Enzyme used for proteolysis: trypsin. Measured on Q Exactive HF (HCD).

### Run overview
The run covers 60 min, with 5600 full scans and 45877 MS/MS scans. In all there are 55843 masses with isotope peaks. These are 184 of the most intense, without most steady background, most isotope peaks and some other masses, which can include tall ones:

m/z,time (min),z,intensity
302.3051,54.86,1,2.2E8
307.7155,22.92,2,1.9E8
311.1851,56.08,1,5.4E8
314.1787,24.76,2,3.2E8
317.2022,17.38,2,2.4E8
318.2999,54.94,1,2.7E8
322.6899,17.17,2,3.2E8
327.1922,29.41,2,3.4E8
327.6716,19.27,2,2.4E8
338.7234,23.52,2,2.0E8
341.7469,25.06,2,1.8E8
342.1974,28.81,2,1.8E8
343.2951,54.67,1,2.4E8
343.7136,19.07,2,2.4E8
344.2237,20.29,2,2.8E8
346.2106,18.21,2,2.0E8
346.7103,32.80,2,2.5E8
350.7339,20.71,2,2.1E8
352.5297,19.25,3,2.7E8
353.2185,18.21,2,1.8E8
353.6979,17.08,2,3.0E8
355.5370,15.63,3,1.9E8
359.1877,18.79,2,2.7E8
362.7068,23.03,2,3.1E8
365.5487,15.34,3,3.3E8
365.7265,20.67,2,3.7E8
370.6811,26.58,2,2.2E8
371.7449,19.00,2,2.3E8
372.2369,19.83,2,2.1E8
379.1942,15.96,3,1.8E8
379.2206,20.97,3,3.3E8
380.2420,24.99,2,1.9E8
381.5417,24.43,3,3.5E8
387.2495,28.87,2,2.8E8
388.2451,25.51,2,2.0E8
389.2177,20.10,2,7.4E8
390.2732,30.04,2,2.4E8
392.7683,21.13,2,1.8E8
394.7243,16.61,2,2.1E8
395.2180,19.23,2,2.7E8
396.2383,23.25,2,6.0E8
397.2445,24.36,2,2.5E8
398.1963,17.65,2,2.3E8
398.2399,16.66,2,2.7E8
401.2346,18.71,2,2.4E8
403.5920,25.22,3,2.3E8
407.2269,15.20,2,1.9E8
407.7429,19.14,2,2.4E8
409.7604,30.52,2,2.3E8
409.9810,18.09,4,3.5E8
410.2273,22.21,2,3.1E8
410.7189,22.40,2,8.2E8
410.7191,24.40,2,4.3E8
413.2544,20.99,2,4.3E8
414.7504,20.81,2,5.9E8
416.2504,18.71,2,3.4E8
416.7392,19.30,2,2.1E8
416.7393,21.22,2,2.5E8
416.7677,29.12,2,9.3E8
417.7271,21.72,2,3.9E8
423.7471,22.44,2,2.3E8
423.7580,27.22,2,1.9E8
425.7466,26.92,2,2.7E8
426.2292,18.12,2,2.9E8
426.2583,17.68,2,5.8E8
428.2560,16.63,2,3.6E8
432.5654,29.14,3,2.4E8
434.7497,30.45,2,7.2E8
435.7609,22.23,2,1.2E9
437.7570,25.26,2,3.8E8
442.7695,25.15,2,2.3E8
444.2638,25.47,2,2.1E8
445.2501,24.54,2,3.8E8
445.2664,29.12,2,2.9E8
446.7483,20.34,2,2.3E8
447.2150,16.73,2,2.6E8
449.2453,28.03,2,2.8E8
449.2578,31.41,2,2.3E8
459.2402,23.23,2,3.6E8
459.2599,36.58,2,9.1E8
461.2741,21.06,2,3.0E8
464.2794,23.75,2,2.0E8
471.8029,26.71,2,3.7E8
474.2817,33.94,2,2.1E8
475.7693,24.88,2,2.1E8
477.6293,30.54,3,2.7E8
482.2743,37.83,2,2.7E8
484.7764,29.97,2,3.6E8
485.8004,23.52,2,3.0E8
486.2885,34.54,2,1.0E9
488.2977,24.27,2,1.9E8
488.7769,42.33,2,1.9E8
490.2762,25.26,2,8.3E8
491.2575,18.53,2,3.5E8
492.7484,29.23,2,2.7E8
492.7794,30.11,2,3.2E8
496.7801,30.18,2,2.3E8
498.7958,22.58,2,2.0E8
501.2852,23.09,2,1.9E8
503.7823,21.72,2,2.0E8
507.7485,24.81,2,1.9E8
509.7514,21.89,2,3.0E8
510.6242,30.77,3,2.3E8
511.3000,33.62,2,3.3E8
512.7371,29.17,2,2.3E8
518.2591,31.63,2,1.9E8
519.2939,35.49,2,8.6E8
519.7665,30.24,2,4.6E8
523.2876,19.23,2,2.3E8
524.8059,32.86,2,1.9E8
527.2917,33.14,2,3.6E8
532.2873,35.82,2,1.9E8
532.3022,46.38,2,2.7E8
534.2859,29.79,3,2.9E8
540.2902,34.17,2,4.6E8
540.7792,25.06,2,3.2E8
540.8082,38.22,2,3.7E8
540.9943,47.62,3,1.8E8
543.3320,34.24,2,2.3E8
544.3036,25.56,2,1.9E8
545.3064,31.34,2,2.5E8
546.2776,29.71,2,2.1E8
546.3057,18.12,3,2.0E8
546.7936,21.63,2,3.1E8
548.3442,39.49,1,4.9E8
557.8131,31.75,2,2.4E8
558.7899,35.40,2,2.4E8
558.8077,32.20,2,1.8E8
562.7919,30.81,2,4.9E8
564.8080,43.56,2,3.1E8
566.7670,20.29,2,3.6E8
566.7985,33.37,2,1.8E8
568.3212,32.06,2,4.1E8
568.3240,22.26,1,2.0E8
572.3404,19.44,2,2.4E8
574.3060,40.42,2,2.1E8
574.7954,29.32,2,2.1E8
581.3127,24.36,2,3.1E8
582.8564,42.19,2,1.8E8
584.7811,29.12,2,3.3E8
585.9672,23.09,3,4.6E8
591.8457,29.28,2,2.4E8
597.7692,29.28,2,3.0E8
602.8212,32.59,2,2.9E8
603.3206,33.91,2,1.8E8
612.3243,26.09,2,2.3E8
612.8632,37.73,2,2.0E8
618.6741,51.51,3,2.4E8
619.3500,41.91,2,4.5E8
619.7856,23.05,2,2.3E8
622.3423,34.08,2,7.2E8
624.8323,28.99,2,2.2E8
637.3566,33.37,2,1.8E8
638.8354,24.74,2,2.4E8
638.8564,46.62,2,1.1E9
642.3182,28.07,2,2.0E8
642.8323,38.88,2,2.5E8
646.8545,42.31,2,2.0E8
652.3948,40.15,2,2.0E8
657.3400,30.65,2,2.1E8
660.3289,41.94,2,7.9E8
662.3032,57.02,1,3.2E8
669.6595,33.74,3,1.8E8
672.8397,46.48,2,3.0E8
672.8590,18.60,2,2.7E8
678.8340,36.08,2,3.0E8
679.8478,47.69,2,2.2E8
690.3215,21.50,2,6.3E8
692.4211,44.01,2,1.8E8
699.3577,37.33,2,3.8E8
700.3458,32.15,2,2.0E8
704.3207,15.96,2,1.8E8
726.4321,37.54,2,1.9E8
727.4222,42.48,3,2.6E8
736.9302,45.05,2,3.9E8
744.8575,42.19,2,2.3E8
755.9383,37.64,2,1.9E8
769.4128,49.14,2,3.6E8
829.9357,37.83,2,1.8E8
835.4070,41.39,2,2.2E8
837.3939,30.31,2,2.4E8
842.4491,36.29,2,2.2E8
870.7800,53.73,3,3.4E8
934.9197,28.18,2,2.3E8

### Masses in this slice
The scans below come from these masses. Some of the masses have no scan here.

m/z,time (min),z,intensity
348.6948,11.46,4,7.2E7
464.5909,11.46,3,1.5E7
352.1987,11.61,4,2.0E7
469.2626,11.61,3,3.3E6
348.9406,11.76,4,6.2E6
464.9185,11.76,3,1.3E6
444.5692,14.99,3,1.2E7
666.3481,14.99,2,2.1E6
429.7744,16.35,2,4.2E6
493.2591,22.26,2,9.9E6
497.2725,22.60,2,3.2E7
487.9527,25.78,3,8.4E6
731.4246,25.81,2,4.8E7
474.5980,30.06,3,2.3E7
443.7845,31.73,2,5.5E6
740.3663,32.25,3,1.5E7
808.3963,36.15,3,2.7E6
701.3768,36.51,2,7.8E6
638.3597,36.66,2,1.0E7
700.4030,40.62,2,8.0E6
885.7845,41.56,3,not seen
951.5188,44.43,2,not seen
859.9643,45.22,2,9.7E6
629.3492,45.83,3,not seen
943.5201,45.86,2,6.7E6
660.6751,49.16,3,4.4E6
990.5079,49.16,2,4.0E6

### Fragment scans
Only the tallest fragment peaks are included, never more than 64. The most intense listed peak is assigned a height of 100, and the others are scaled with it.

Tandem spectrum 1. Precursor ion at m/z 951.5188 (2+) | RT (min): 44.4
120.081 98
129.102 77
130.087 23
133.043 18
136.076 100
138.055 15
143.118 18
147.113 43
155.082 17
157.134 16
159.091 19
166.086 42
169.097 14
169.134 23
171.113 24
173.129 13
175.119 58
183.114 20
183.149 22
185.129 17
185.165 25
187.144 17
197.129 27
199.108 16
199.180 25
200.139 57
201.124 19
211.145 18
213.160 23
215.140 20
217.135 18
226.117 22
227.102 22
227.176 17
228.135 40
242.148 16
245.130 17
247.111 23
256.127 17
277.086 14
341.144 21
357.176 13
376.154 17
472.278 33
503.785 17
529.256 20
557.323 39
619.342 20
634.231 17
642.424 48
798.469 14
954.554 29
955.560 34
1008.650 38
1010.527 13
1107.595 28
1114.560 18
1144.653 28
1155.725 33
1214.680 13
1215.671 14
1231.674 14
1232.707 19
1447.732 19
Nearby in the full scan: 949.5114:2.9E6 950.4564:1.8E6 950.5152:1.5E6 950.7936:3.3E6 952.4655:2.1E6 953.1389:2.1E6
Fragment ions: 147.113 y1 +K | 642.424 y6 | 1008.650 y10 | 1155.725 y11 +F | 247.111 b2 +VM[Oxidation] | 376.154 b3 +E | 634.231 b5 +EE | 129.102 y1-18 | 130.087 y1-17 | 183.114 b2-64 | 120.081 Imm-F
Top hit: VM[Oxidation]EEEIFGPVLPIVSVK (confidence 0.90)

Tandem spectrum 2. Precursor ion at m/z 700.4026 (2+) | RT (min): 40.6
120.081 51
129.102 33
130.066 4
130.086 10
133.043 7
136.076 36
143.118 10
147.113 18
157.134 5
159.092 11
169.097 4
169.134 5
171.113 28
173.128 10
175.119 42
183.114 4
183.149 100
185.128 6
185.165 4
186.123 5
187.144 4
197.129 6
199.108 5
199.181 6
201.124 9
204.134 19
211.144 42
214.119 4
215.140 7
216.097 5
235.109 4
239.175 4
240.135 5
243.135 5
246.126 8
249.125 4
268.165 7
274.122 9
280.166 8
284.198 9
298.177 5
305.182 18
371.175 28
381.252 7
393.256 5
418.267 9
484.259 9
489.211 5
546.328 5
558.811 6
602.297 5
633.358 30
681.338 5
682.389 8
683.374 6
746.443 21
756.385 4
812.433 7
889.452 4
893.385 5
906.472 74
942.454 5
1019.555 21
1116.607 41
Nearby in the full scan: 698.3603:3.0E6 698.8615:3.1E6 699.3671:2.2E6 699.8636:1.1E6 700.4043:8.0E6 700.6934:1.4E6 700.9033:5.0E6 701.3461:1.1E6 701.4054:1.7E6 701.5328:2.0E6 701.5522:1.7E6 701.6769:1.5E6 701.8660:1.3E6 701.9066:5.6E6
Fragment ions: 147.113 y1 +K | 204.134 y2 +G | 305.182 y3 +T | 418.267 y4 +L | 546.328 y5 +Q | 633.358 y6 +S | 746.443 y7 +L | 906.472 y8 +C[Carbamidomethyl] | 1019.555 y9 +I | 1116.607 y10 +P | 558.811 y10^2 | 171.113 b2 +LG | 284.198 b3 +L | 381.252 b4 +P | 129.102 y1-18 | 130.086 y1-17 | 186.123 y2-18 | 889.452 y8-17 | 143.118 a2 | 268.165 internal GLP | 371.175 internal PIC[Carbamidomethyl] | 484.259 internal LPIC[Carbamidomethyl] | 489.211 internal C[Carbamidomethyl]LSQ | 133.043 Imm-C(cam)
Top hit: LGLPIC[Carbamidomethyl]LSQLTGK (confidence 0.50); else LGLPIC[Carbamidomethyl]ISQLTGK (confidence 0.50)
The sequence fits with Ile and with Leu.

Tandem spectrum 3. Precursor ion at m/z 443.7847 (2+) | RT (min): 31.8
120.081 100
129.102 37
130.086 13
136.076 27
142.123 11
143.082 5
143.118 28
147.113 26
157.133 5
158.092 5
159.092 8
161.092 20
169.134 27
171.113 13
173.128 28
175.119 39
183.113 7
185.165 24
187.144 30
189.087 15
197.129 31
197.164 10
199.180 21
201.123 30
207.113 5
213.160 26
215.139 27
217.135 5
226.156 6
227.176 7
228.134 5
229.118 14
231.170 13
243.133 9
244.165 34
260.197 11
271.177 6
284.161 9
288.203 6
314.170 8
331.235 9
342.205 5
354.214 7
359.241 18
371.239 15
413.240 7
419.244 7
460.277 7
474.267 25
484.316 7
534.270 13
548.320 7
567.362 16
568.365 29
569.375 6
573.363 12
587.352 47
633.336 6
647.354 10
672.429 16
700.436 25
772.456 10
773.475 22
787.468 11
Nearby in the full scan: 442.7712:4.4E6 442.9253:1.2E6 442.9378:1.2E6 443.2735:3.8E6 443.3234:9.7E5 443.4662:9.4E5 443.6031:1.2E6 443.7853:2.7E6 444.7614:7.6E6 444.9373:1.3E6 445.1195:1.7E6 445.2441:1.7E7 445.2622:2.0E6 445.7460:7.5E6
Fragment ions: 147.113 y1 +K | 260.197 y2 +L | 331.235 y3 +A | 460.277 y4 +E | 573.363 y5 +L | 672.429 y6 +V | 773.475 y7 +T | 215.139 b2 +IT | 129.102 y1-18 | 130.086 y1-17 | 197.129 b2-18 | 187.144 a2
Top hit: ITVLEALK (confidence 0.99)
Further peaks fit a co-eluting peptide: TSLLDAIR (2+, m/z 444.76): 175.119 y1 | 189.087 b2 | 288.203 y2 | 359.241 y3 | 474.267 y4 | 587.352 y5 | 700.436 y6 | 787.468 y7

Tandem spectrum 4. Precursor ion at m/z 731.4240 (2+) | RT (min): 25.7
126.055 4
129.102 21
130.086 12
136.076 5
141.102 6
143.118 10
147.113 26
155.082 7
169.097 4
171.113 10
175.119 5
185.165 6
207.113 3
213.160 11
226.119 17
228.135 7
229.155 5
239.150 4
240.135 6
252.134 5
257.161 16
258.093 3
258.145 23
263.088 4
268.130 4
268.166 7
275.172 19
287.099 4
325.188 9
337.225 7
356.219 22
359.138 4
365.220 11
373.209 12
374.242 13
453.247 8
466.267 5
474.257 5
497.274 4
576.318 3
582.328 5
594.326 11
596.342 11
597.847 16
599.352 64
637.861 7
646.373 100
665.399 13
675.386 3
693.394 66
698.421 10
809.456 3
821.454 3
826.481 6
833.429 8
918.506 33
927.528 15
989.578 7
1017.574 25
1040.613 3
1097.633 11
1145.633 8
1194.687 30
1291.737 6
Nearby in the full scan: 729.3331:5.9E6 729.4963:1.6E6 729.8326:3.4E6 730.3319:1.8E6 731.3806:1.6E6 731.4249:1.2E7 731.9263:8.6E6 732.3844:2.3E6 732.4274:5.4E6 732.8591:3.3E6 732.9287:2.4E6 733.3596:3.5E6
Fragment ions: 147.113 y1 +K | 275.172 y2 +Q | 374.242 y3 +V | 599.352 y5 +PQ | 698.421 y6 +V | 826.481 y7 +Q | 927.528 y8 +T | 1040.613 y9 +L | 1097.633 y10 +G | 1194.687 y11 +P | 597.847 y11^2 | 1291.737 y12 +P | 646.373 y12^2 | 171.113 b2 +VA | 268.166 b3 +P | 365.220 b4 +P | 129.102 y1-18 | 130.086 y1-17 | 257.161 y2-18 | 258.145 y2-17 | 582.328 y5-17 | 809.456 y7-17 | 637.861 y12-17^2 | 143.118 a2 | 337.225 a4 | 141.102 internal AP-28 | 155.082 internal PG | 169.097 internal AP | 226.119 internal PQ | 228.135 internal QV | 252.134 internal PPG | 325.188 internal QVP | 453.247 internal QVPQ | 466.267 internal PPGLT | 497.274 internal PGLTQ | 594.326 internal PPGLTQ | 596.342 internal PGLTQV
Top hit: VAPPGLTQVPQVQK (confidence 0.99)

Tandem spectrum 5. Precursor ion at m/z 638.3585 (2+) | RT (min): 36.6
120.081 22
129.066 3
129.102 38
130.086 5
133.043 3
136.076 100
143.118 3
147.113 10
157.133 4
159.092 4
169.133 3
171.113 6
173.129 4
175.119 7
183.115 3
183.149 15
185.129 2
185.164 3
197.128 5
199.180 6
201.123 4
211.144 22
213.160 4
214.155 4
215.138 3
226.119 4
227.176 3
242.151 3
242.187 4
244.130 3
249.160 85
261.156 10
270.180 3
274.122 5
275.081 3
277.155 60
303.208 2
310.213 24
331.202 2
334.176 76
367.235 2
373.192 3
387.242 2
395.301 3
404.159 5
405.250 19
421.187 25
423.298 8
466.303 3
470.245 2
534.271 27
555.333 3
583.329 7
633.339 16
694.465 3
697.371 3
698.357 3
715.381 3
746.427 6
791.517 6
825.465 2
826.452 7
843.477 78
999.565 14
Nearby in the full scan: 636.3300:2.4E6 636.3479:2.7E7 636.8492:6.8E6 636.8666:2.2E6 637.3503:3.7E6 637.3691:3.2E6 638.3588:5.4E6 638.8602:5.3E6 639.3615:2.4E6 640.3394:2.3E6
Fragment ions: 147.113 y1 +K | 261.156 y2 +N | 421.187 y3 +C[Carbamidomethyl] | 534.271 y4 +L | 633.339 y5 +V | 746.427 y6 +L | 843.477 y7 +P | 999.565 y9 +GV | 277.155 b2 +YL | 334.176 b3 +G | 129.102 y1-18 | 130.086 y1-17 | 244.130 y2-17 | 404.159 y3-17 | 826.452 y7-17 | 249.160 a2 | 143.118 internal LG-28 | 169.133 internal VP-28 | 171.113 internal LG | 183.149 internal PL-28 | 185.164 internal LV-28 | 197.128 internal VP | 211.144 internal PL | 213.160 internal LV | 270.180 internal LGV | 274.122 internal LC[Carbamidomethyl] | 275.081 internal C[Carbamidomethyl]N | 310.213 internal VPL | 367.235 internal LGVP | 373.192 internal VLC[Carbamidomethyl] | 423.298 internal PLVL | 583.329 internal PLVLC[Carbamidomethyl] | 697.371 internal PLVLC[Carbamidomethyl]N | 133.043 Imm-C(cam) | 136.076 Imm-Y
Top hit: YLGVPLVLC[Carbamidomethyl]NK (confidence 0.99)

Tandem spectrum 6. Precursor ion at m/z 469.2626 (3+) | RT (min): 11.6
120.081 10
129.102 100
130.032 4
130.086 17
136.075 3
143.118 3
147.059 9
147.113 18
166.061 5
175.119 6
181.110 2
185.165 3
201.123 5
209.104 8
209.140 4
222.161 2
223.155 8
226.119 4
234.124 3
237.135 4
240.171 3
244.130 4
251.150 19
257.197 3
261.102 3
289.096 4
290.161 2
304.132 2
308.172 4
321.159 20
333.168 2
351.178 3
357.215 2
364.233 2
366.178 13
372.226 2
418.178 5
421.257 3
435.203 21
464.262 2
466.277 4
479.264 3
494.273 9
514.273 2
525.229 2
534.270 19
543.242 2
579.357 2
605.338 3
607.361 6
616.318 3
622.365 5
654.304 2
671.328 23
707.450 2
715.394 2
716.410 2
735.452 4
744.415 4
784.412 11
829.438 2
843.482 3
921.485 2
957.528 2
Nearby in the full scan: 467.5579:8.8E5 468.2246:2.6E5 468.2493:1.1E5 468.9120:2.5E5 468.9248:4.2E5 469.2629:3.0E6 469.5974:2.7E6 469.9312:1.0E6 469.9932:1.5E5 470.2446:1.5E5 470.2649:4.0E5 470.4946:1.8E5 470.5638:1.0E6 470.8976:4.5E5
Fragment ions: 147.113 y1 +K | 321.159 y2 +C[Propionamide] | 435.203 y3 +N | 534.270 y4 +V | 671.328 y5 +H | 784.412 y6 +L | 257.197 b2 +KK | 129.102 b2^2 | 372.226 b3 +D | 622.365 b5 +LH | 735.452 b6 +L | 130.086 y1-17 | 304.132 y2-17 | 418.178 y3-17 | 654.304 y5-17 | 240.171 b2-17 | 605.338 b5-17 | 209.140 internal HV-28 | 223.155 internal LH-28 | 237.135 internal HV | 244.130 internal KD | 251.150 internal LH | 261.102 internal NC[Propionamide]-28 | 289.096 internal NC[Propionamide] | 351.178 internal HVN | 357.215 internal KDL | 364.233 internal LHL | 366.178 internal DLH | 464.262 internal LHVN | 479.264 internal DLHL | 494.273 internal KDLH
Top hit: KKDLHLHVNC[Propionamide]K (confidence 0.90)

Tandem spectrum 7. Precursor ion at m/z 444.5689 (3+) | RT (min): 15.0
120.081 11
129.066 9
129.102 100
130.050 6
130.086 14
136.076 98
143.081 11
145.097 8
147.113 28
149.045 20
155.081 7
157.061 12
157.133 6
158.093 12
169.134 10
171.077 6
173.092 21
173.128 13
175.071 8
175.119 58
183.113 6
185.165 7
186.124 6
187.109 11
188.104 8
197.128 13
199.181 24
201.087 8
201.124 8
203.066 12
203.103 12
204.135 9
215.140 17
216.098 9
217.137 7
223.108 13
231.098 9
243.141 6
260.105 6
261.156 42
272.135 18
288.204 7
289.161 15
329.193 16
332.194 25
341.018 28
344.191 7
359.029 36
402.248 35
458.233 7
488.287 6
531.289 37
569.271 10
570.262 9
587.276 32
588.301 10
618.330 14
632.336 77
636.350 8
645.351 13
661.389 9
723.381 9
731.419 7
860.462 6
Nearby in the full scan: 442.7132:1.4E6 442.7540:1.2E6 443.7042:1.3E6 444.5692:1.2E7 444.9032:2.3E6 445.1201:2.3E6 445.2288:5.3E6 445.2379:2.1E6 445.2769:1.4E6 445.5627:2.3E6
Fragment ions: 175.119 y1 +R | 289.161 y2 +N | 402.248 y3 +I | 531.289 y4 +E | 632.336 y5 +T | 216.098 b2 +NT | 344.191 b3 +K | 458.233 b4 +N | 587.276 b5 +E | 158.093 y1-17 | 272.135 y2-17 | 569.271 b5-18 | 570.262 b5-17 | 188.104 a2
Top hit: NTKNEITEINR (confidence 0.99)

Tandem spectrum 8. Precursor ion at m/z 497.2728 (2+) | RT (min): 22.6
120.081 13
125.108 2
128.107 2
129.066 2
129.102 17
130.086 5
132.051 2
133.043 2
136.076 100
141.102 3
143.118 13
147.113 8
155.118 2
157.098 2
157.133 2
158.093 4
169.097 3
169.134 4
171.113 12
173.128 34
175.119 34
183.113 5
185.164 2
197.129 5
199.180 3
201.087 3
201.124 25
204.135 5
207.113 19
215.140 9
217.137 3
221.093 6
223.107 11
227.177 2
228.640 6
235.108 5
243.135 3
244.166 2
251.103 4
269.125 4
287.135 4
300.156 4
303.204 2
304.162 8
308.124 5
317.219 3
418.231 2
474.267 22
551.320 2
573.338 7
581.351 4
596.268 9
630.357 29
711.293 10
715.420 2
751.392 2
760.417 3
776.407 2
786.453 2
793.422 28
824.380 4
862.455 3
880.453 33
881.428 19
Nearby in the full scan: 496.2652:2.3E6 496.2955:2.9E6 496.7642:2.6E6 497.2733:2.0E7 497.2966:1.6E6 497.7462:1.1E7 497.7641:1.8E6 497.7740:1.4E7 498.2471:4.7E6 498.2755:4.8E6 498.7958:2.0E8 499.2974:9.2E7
Fragment ions: 175.119 y1 +R | 304.162 y2 +E | 474.267 y4 +GI | 573.338 y5 +V | 630.357 y6 +G | 793.422 y7 +Y | 880.453 y8 +S | 201.124 b2 +IS | 158.093 y1-17 | 287.135 y2-17 | 183.113 b2-18 | 173.128 a2 | 129.102 internal GV-28 | 143.118 internal GI-28 | 157.098 internal GV | 171.113 internal GI | 215.140 internal IE-28 | 221.093 internal YG | 223.107 internal SY-28 | 243.135 internal IE | 251.103 internal SY | 300.156 internal GIE | 308.124 internal SYG | 136.076 Imm-Y
Top hit: ISYGVGIER (confidence 0.99)

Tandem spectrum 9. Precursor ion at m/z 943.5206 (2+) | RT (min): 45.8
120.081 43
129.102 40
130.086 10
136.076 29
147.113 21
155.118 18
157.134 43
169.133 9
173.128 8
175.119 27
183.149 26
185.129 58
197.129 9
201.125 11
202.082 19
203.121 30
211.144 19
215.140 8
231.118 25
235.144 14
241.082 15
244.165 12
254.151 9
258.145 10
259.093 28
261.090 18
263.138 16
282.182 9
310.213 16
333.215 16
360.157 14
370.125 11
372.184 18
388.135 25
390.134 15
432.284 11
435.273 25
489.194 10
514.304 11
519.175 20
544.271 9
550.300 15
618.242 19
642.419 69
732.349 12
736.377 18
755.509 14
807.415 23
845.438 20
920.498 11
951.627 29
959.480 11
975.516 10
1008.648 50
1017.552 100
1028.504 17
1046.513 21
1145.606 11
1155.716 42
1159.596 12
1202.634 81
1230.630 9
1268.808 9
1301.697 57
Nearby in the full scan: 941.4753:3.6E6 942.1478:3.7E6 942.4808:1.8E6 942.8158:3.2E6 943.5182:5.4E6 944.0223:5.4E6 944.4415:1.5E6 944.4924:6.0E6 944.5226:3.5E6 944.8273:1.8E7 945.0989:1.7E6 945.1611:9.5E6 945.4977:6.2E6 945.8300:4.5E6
Against scan 1, this peptide measures about 16.00 Da lighter. Shared peaks include that scan's y1, y6, y10 and y11. Shifted by that mass: that scan's b2 to 231.118, b3 to 360.157, b5 to 618.242.
Fragment ions: 147.113 y1 +K | 333.215 y3 +SV | 432.284 y4 +V | 642.419 y6 +PI | 755.509 y7 +L | 951.627 y9 +PV | 1008.648 y10 +G | 1155.716 y11 +F | 1268.808 y12 +I | 231.118 b2 +VM | 360.157 b3 +E | 618.242 b5 +EE | 129.102 y1-18 | 130.086 y1-17 | 203.121 a2 | 254.151 internal GPV | 310.213 internal PVL | 370.125 internal EEE-18 | 388.135 internal EEE | 390.134 internal MEE | 519.175 internal MEEE | 120.081 Imm-F
Top hit: VMEEEIFGPVLPIVSVK (confidence 0.99)
Further peaks fit a co-eluting peptide: KQDATSTINSIASNVVGQPLAWDFIR (3+, m/z 944.49): 175.119 y1 | 435.273 y3 | 544.271 b5 | 550.300 y4 | 736.377 y5 | 807.415 y6 | 845.438 b8 | 920.498 y7 | 959.480 b9 | 1017.552 y8 | 1046.513 b10 | 1145.606 y9 | 1159.596 b11 | 1202.634 y10 | 1230.630 b12 | 1301.697 y11

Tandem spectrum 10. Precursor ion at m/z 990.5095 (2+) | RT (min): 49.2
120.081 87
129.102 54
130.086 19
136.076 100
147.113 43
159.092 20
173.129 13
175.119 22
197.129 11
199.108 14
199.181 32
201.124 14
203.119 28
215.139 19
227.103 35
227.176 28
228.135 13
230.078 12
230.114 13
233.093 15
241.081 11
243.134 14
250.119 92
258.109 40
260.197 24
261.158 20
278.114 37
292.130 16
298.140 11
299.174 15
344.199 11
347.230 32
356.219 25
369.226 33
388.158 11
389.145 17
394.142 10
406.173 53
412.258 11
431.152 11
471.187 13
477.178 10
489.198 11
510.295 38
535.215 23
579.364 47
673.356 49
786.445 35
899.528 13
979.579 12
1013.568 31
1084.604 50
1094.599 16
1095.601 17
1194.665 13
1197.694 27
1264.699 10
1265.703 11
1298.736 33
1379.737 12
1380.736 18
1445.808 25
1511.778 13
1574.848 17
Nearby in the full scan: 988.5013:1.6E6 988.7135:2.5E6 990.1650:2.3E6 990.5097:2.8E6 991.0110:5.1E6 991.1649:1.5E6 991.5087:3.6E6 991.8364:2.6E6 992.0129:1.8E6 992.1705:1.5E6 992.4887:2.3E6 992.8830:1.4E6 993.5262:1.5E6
Fragment ions: 147.113 y1 +K | 260.197 y2 +L | 347.230 y3 +S | 510.295 y4 +Y | 673.356 y5 +Y | 786.445 y6 +L | 899.528 y7 +I | 1013.568 y8 +N | 1084.604 y9 +A | 1197.694 y10 +L | 1298.736 y11 +T | 1445.808 y12 +F | 1574.848 y13 +E | 278.114 b2 +NY | 406.173 b3 +Q | 535.215 b4 +E | 129.102 y1-18 | 130.086 y1-17 | 389.145 b3-17 | 250.119 a2 | 173.129 internal SL-28 | 197.129 internal TL-18 | 199.181 internal IL-28 | 201.124 internal SL | 215.139 internal TL | 227.176 internal IL | 228.135 internal NI | 230.114 internal QE-28 | 258.109 internal QE | 292.130 internal YQ | 299.174 internal LAN | 412.258 internal LANI | 120.081 Imm-F | 136.076 Imm-Y
Top hit: NYQEFTLANILYYSLK (confidence 0.99)

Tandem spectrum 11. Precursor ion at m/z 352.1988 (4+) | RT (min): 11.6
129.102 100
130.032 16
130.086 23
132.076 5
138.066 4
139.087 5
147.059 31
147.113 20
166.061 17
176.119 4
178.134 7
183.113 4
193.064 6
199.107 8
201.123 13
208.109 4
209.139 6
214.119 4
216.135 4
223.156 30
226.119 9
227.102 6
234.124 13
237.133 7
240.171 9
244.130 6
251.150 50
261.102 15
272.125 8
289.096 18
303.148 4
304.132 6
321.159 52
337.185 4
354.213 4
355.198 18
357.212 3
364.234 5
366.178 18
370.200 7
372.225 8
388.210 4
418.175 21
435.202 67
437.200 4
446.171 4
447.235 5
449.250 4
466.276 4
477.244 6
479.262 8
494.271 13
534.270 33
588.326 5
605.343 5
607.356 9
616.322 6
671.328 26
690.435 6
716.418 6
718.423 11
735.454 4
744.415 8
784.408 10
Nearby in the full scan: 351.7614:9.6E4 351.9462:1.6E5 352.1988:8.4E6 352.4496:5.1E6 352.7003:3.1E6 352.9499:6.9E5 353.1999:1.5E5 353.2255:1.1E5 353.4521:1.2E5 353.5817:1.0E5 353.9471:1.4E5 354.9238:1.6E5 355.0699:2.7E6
The same neutral mass as scan 6, at another charge and at about the same time. Shared peaks include that scan's b3, b6, y1, y2, y3, y4, y5 and y6.
Fragment ions: 147.113 y1 +K | 321.159 y2 +C[Propionamide] | 435.202 y3 +N | 534.270 y4 +V | 671.328 y5 +H | 784.408 y6 +L | 129.102 b2^2 +KK | 372.225 b3 +D | 735.454 b6 +LHL | 130.086 y1-17 | 303.148 y2-18 | 304.132 y2-17 | 418.175 y3-17 | 240.171 b2-17 | 354.213 b3-18 | 355.198 b3-17 | 605.343 b5-17 | 718.423 b6-17 | 209.139 internal HV-28 | 214.119 internal VN | 216.135 internal KD-28 | 223.156 internal LH-28 | 237.133 internal HV | 244.130 internal KD | 251.150 internal LH | 261.102 internal NC[Propionamide]-28 | 289.096 internal NC[Propionamide] | 357.212 internal KDL | 364.234 internal LHL | 366.178 internal DLH | 388.210 internal HLH | 479.262 internal DLHL | 494.271 internal KDLH
Top hit: KKDLHLHVNC[Propionamide]K (confidence 0.90)

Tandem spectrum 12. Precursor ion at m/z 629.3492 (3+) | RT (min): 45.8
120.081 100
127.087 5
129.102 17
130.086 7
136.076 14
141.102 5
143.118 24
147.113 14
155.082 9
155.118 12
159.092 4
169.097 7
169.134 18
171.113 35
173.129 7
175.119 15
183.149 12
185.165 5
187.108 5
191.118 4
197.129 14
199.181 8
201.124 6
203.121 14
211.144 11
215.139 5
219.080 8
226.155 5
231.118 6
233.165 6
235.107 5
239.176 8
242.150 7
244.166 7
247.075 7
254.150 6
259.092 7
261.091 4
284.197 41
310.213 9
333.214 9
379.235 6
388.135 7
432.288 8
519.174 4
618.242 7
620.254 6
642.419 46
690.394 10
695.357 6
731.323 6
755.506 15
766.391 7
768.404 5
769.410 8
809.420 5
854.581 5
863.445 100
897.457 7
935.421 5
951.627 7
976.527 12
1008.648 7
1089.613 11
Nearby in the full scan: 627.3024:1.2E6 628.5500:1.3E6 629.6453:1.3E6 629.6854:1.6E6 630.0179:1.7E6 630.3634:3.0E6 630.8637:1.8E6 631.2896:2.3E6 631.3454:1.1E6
Same neutral mass as scan 9, at another charge and at about the same time. Recurring here: that scan's b5, y1, y3, y4, y6, y7, y9 and y10.
Fragment ions: 147.113 y1 +K | 333.214 y3 +SV | 432.288 y4 +V | 642.419 y6 +PI | 755.506 y7 +L | 854.581 y8 +V | 951.627 y9 +P | 1008.648 y10 +G | 231.118 b2 +VM | 618.242 b5 +EEE | 731.323 b6 +I | 935.421 b8 +FG | 129.102 y1-18 | 130.086 y1-17 | 203.121 a2 | 254.150 internal GPV | 310.213 internal PVL | 388.135 internal EEE | 519.174 internal MEEE | 120.081 Imm-F
Top hit: VMEEEIFGPVLPIVSVK (confidence 0.99)

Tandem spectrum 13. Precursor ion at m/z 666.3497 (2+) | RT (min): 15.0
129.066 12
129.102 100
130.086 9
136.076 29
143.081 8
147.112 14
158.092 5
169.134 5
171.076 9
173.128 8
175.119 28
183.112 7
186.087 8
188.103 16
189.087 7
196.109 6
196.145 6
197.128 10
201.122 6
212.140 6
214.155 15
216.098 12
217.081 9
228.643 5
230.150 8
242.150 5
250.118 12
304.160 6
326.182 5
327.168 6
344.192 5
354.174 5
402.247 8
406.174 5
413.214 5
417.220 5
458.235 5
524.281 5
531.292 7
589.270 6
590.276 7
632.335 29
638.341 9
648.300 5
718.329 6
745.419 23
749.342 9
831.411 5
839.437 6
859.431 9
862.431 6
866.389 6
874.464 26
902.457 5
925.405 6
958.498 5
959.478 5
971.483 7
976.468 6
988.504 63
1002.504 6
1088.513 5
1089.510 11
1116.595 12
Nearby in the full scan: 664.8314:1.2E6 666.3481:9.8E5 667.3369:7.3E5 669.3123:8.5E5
The same neutral mass as scan 7, at another charge and at about the same time. Shared peaks include scan 7's b2, b3, b4, y1, y3, y4 and y5.
Fragment ions: 175.119 y1 +R | 402.247 y3 +IN | 531.292 y4 +E | 632.335 y5 +T | 745.419 y6 +I | 874.464 y7 +E | 988.504 y8 +N | 1116.595 y9 +K | 216.098 b2 +NT | 344.192 b3 +K | 458.235 b4 +N | 158.092 y1-17 | 971.483 y8-17 | 326.182 b3-18 | 327.168 b3-17 | 188.103 a2
Top hit: NTKNEITEINR (confidence 0.99)

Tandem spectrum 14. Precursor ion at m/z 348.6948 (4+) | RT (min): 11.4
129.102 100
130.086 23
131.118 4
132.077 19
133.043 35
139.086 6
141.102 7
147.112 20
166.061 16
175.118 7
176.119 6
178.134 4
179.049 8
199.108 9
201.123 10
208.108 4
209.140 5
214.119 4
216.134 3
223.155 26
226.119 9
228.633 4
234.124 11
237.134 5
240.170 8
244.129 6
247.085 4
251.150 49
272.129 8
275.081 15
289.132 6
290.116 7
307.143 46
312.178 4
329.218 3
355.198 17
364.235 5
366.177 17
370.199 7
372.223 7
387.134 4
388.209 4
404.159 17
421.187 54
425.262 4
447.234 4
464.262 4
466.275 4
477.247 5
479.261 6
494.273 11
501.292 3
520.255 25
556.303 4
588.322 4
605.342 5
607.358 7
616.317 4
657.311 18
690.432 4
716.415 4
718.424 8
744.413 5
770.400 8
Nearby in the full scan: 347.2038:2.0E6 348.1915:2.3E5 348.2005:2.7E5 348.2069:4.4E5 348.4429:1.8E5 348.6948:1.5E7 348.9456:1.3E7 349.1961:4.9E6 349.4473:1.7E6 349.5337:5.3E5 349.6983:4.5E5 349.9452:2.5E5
Relative to scan 6, this peptide measures about 14.02 Da lighter. The peaks in common include that scan's b2^2, b3 and y1. Shifted by that mass: scan 6's y2 to 307.143, y3 to 421.187, y4 to 520.255, y5 to 657.311, y6 to 770.400.
Fragment ions: 147.112 y1 +K | 307.143 y2 +C[Carbamidomethyl] | 421.187 y3 +N | 520.255 y4 +V | 657.311 y5 +H | 770.400 y6 +L | 129.102 b2^2 +KK | 372.223 b3 +D | 130.086 y1-17 | 289.132 y2-18 | 290.116 y2-17 | 404.159 y3-17 | 240.170 b2-17 | 355.198 b3-17 | 605.342 b5-17 | 718.424 b6-17 | 209.140 internal HV-28 | 214.119 internal VN | 216.134 internal KD-28 | 223.155 internal LH-28 | 237.134 internal HV | 244.129 internal KD | 247.085 internal NC[Carbamidomethyl]-28 | 251.150 internal LH | 275.081 internal NC[Carbamidomethyl] | 364.235 internal LHL | 366.177 internal DLH | 388.209 internal HLH | 464.262 internal LHVN | 479.261 internal DLHL | 494.273 internal KDLH | 501.292 internal LHLH | 133.043 Imm-C(cam)
Top hit: KKDLHLHVNC[Carbamidomethyl]K (confidence 0.99)

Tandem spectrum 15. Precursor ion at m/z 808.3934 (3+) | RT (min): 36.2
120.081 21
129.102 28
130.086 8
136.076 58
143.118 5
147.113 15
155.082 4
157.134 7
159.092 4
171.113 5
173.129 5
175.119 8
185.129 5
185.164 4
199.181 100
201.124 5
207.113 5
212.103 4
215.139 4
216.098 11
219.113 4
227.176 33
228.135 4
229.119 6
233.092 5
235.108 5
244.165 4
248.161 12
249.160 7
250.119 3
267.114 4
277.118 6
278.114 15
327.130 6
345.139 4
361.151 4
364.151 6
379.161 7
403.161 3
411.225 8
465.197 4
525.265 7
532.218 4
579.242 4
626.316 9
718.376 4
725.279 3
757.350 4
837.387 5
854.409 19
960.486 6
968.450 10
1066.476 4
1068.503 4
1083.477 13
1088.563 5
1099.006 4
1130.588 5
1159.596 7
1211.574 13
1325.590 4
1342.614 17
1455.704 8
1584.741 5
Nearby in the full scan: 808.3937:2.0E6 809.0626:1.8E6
Fragment ions: 147.113 y1 +K | 248.161 y2 +T | 411.225 y3 +Y | 525.265 y4 +N | 626.316 y5 +T | 757.350 y6 +M | 854.409 y7 +P | 968.450 y8 +N | 1083.477 y9 +D | 1211.574 y10 +K | 1342.614 y11 +M | 1584.741 y13 +EI | 1099.006 y18^2 | 227.176 b2 +II | 129.102 y1-18 | 130.086 y1-17 | 837.387 y7-17 | 1325.590 y11-17 | 199.181 a2 | 207.113 internal SF-28 | 212.103 internal NP | 216.098 internal NT | 235.108 internal SF | 250.119 internal YN-28 | 277.118 internal FE | 278.114 internal YN | 327.130 internal DNP | 361.151 internal YNT-18 | 364.151 internal SFE | 379.161 internal YNT | 465.197 internal TSFE | 120.081 Imm-F | 136.076 Imm-Y
Top hit: IIYNTSFEIMKDNPMTNYTK (confidence 0.99)

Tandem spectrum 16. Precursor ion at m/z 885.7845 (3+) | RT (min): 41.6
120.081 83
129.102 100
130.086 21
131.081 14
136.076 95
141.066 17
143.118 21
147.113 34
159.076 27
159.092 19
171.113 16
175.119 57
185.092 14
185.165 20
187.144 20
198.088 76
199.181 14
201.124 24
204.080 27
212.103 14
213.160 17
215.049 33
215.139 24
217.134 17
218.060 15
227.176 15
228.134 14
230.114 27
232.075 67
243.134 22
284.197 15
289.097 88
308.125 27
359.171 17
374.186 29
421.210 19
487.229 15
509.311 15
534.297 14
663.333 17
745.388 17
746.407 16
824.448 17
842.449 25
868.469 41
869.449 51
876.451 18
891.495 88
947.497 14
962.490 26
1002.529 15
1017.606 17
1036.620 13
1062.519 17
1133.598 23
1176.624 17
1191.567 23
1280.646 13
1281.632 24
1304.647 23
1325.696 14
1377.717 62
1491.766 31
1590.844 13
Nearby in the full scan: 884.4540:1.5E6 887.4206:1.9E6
Fragment ions: 147.113 y1 +K | 509.311 y4 +AYK | 891.495 y8 | 1133.598 y10 +NQ | 1377.717 y12 +PF | 1491.766 y13 +N | 232.075 b2 +AC[Carbamidomethyl] | 289.097 b3 +G | 129.102 y1-18 | 130.086 y1-17 | 1002.529 y9-17 | 204.080 a2 | 308.125 internal SGY | 359.171 internal NPF | 421.210 internal ISGY | 487.229 internal PFNQ | 120.081 Imm-F | 136.076 Imm-Y
Top hit: AC[Carbamidomethyl]GISGYLLEVNPFNQPGVEAYKK selected as M+1 (confidence 0.90)

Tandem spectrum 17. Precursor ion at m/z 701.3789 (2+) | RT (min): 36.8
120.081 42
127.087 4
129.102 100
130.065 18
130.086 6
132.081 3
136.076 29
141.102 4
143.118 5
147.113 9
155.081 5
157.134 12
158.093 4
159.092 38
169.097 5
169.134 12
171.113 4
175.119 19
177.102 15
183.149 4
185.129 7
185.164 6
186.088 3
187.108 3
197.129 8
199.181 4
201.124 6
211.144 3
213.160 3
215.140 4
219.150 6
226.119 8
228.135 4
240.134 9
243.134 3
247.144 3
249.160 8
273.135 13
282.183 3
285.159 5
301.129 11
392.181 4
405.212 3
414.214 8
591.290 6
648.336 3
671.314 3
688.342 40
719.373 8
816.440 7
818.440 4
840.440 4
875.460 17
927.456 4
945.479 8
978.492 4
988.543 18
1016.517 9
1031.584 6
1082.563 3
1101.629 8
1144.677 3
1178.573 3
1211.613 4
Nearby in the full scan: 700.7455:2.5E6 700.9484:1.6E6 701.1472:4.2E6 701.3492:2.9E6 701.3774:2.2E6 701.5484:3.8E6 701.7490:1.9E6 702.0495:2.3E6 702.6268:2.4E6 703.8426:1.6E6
Fragment ions: 175.119 y1 +R | 648.336 y6 | 719.373 y7 +A | 818.440 y8 +V | 875.460 y9 +G | 988.543 y10 +L | 1101.629 y11 +I | 301.129 b2 +NW | 414.214 b3 +I | 158.093 y1-17 | 273.135 a2 | 228.135 internal GVA | 159.092 Imm-W
Top hit: NWILGVASESVAR (confidence 0.99)

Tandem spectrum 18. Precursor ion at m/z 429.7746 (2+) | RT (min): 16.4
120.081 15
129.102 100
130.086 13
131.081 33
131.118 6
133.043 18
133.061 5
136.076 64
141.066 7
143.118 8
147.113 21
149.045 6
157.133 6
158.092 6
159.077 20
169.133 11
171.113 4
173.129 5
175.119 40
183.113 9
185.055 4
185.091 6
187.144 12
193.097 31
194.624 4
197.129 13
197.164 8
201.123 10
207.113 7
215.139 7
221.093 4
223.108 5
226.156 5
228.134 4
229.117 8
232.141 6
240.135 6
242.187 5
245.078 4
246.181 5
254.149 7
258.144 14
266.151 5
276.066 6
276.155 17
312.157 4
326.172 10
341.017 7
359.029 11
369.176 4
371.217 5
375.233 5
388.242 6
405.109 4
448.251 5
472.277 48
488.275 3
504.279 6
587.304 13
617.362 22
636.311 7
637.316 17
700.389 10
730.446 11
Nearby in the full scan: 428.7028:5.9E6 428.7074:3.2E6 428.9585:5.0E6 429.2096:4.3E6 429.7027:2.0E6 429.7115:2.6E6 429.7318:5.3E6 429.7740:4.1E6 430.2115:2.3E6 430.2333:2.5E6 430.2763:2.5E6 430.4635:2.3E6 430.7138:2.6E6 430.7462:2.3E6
Fragment ions: 175.119 y1 +R | 375.233 y3 +SL | 504.279 y4 +E | 617.362 y5 +L | 730.446 y6 +L | 242.187 b2 +KL | 158.092 y1-17
Top hit: KLLESLR (confidence 0.40); else KLIESLR (confidence 0.40)
The sequence fits with Ile and with Leu.

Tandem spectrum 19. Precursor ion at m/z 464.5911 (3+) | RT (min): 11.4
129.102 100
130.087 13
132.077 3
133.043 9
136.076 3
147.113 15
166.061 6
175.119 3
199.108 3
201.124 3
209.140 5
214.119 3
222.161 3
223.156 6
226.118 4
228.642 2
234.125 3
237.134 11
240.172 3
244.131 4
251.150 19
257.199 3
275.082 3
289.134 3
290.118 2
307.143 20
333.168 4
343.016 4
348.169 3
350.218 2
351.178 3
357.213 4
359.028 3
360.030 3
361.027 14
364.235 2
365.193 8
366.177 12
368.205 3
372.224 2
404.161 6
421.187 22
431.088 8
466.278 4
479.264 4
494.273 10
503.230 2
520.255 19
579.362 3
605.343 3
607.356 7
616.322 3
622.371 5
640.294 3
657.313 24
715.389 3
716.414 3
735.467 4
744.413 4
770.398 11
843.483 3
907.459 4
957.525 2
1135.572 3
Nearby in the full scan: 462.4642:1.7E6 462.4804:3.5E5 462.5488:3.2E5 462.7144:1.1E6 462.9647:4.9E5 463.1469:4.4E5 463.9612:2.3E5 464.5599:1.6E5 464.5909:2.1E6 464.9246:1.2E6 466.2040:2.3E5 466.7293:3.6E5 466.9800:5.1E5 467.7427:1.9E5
The same neutral mass as scan 14, in a different charge state and at about the same time. Shared peaks include scan 14's b2^2, b3, y1, y2, y3, y4, y5 and y6.
Fragment ions: 147.113 y1 +K | 307.143 y2 +C[Carbamidomethyl] | 421.187 y3 +N | 520.255 y4 +V | 657.313 y5 +H | 770.398 y6 +L | 907.459 y7 +H | 1135.572 y9 +DL | 257.199 b2 +KK | 129.102 b2^2 | 372.224 b3 +D | 622.371 b5 +LH | 130.087 y1-17 | 289.134 y2-18 | 290.118 y2-17 | 404.161 y3-17 | 503.230 y4-17 | 240.172 b2-17 | 605.343 b5-17 | 209.140 internal HV-28 | 214.119 internal VN | 223.156 internal LH-28 | 237.134 internal HV | 244.131 internal KD | 251.150 internal LH | 275.082 internal NC[Carbamidomethyl] | 350.218 internal LHV | 351.178 internal HVN | 357.213 internal KDL | 364.235 internal LHL | 366.177 internal DLH | 479.264 internal DLHL | 494.273 internal KDLH | 133.043 Imm-C(cam)
Top hit: KKDLHLHVNC[Carbamidomethyl]K (confidence 0.99)

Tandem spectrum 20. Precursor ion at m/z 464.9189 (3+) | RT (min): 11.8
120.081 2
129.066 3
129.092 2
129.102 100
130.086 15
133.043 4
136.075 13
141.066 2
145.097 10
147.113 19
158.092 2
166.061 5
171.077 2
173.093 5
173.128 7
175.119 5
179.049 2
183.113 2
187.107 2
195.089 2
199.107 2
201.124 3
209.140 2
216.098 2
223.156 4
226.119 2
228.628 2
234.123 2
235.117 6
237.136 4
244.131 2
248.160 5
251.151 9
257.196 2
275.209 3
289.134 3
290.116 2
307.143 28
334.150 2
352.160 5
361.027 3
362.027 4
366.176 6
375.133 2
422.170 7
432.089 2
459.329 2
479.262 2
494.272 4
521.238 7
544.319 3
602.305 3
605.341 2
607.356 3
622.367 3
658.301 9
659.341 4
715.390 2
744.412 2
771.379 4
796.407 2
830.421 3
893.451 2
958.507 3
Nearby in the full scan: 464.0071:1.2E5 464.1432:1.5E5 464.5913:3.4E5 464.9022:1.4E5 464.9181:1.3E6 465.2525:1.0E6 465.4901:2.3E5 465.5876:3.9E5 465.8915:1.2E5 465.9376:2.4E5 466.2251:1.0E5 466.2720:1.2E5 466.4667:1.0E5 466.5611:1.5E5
Compared with scan 19, the neutral mass is about 0.98 Da heavier. Recurring here: that scan's b2, b2^2, b5, y1 and y2. Shifted by that mass: scan 19's y3 to 422.170, y4 to 521.238, y5 to 658.301, y6 to 771.379.
Fragment ions: 147.113 y1 +K | 307.143 y2 +C[Carbamidomethyl] | 422.170 y3 +N[Deamidated] | 521.238 y4 +V | 658.301 y5 +H | 771.379 y6 +L | 257.196 b2 +KK | 129.102 b2^2 | 622.367 b5 +DLH | 130.086 y1-17 | 289.134 y2-18 | 290.116 y2-17 | 605.341 b5-17 | 209.140 internal HV-28 | 223.156 internal LH-28 | 237.136 internal HV | 244.131 internal KD | 251.151 internal LH | 352.160 internal HVN[Deamidated] | 366.176 internal DLH | 375.133 internal VN[Deamidated]C[Carbamidomethyl] | 479.262 internal DLHL | 494.272 internal KDLH | 133.043 Imm-C(cam)
Top hit: KKDLHLHVN[Deamidated]C[Carbamidomethyl]K (confidence 0.99)

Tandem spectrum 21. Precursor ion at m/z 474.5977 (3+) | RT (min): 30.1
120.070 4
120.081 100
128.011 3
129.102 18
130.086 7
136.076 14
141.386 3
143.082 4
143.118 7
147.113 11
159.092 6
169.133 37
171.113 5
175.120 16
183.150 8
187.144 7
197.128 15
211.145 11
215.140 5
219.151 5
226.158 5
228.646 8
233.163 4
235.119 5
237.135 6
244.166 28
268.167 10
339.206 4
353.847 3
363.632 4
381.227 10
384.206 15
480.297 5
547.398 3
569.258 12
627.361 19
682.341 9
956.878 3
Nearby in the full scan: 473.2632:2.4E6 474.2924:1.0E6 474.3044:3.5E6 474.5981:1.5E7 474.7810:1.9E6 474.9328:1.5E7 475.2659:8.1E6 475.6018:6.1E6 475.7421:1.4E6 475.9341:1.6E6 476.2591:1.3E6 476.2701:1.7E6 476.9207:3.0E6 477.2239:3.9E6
Fragment ions: 147.113 y1 +K | 244.166 y2 +P | 381.227 y3 +H | 480.297 y4 +V | 627.361 y5 +F | 211.145 b2 +IP | 682.341 b7 | 129.102 y1-18 | 130.086 y1-17 | 183.150 a2 | 143.082 internal AA | 143.118 internal VA-28 | 169.133 internal PV-28 | 171.113 internal VA | 197.128 internal PV | 235.119 internal HP | 237.135 internal VH | 268.167 internal PVA | 339.206 internal PVAA | 384.206 internal FVH | 569.258 internal PVAADD | 120.081 Imm-F
Top hit: IPVAADDIFVHPK (confidence 0.99)

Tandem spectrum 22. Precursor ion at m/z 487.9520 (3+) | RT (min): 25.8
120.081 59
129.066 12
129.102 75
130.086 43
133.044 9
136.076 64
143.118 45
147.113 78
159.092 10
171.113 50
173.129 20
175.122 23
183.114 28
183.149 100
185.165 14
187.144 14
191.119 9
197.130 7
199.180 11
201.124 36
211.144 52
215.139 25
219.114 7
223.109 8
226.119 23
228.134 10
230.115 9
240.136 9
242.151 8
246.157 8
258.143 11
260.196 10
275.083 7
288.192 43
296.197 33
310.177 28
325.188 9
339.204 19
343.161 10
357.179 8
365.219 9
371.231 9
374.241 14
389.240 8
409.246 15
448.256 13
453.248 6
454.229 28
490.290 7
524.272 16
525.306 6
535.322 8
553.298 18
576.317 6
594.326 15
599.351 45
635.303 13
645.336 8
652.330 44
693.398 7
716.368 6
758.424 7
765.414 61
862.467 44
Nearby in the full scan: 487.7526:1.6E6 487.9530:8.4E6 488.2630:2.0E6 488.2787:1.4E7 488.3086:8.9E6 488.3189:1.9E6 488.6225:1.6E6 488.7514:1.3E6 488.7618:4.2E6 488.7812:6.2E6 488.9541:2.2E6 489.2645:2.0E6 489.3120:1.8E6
Same neutral mass as scan 4, in a different charge state and at about the same time. Recurring here: that scan's b2, b4, y1, y3 and y5.
Fragment ions: 147.113 y1 +K | 374.241 y3 +VQ | 599.351 y5 +PQ | 171.113 b2 +VA | 365.219 b4 +PP | 535.322 b6 +GL | 129.102 y1-18 | 130.086 y1-17 | 258.143 y2-17 | 143.118 a2 | 325.188 internal QVP | 453.248 internal QVPQ | 594.326 internal PPGLTQ
Top hit: VAPPGLTQVPQVQK (confidence 0.90)

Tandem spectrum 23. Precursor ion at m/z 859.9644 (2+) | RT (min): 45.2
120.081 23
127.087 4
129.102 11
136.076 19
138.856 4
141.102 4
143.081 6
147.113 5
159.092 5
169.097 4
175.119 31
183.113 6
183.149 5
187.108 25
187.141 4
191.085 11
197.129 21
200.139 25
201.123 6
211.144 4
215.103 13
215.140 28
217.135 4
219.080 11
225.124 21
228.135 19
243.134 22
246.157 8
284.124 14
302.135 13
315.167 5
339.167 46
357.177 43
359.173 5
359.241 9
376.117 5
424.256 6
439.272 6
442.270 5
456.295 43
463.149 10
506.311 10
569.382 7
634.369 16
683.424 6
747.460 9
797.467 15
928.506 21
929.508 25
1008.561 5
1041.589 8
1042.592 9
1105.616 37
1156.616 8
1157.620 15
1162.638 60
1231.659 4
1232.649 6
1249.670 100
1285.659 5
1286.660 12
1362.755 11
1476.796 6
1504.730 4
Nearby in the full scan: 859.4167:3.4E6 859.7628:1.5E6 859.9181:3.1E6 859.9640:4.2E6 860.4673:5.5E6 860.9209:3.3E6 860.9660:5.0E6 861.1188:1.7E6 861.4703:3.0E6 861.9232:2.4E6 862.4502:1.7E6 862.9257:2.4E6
Fragment ions: 175.119 y1 +R | 246.157 y2 +A | 359.241 y3 +L | 506.311 y4 +F | 634.369 y5 +Q | 747.460 y6 +I | 1008.561 y8 +FN | 1105.616 y9 +P | 1162.638 y10 +G | 1249.670 y11 +S | 1362.755 y12 +I | 1476.796 y13 +N | 243.134 b2 +EL | 357.177 b3 +N | 1231.659 y11-18 | 1232.649 y11-17 | 225.124 b2-18 | 339.167 b3-18 | 215.140 a2 | 183.113 internal IS-18 | 200.139 internal LN-28 | 201.123 internal IS | 228.135 internal LN | 315.167 internal NIS | 359.173 internal PFN | 120.081 Imm-F
Top hit: ELNISGPFNIQFLAR (confidence 0.99)
Further peaks fit a co-eluting peptide: DVSMEDIMNNLPALR (2+, m/z 859.41): 215.103 b2 | 302.135 b3 | 456.295 y4 | 569.382 y5 | 683.424 y6 | 797.467 y7 | 928.506 y8 | 1041.589 y9 | 1156.616 y10 | 1285.659 y11

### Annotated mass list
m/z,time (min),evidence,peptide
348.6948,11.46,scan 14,KKDLHLHVNC[Carbamidomethyl]K
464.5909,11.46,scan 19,KKDLHLHVNC[Carbamidomethyl]K
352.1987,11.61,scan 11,KKDLHLHVNC[Propionamide]K
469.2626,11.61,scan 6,KKDLHLHVNC[Propionamide]K
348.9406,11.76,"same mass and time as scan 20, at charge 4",KKDLHLHVN[Deamidated]C[Carbamidomethyl]K
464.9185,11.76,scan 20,KKDLHLHVN[Deamidated]C[Carbamidomethyl]K
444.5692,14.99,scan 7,NTKNEITEINR
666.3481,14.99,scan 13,NTKNEITEINR
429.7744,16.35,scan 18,KLLESLR (I or L uncertain)
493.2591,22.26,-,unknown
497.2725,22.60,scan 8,ISYGVGIER
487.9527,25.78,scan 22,VAPPGLTQVPQVQK
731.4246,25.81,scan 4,VAPPGLTQVPQVQK
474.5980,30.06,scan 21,IPVAADDIFVHPK
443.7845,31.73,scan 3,ITVLEALK
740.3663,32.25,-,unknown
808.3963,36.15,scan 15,IIYNTSFEIMKDNPMTNYTK
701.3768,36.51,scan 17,NWILGVASESVAR
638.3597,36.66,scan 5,YLGVPLVLC[Carbamidomethyl]NK
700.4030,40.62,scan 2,LGLPIC[Carbamidomethyl]LSQLTGK (I or L uncertain)
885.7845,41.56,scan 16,AC[Carbamidomethyl]GISGYLLEVNPFNQPGVEAYKK selected as M+1
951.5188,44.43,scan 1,VM[Oxidation]EEEIFGPVLPIVSVK
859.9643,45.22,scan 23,ELNISGPFNIQFLAR
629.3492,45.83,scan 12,VMEEEIFGPVLPIVSVK
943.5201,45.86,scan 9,VMEEEIFGPVLPIVSVK
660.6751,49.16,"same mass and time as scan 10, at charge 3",NYQEFTLANILYYSLK
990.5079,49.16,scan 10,NYQEFTLANILYYSLK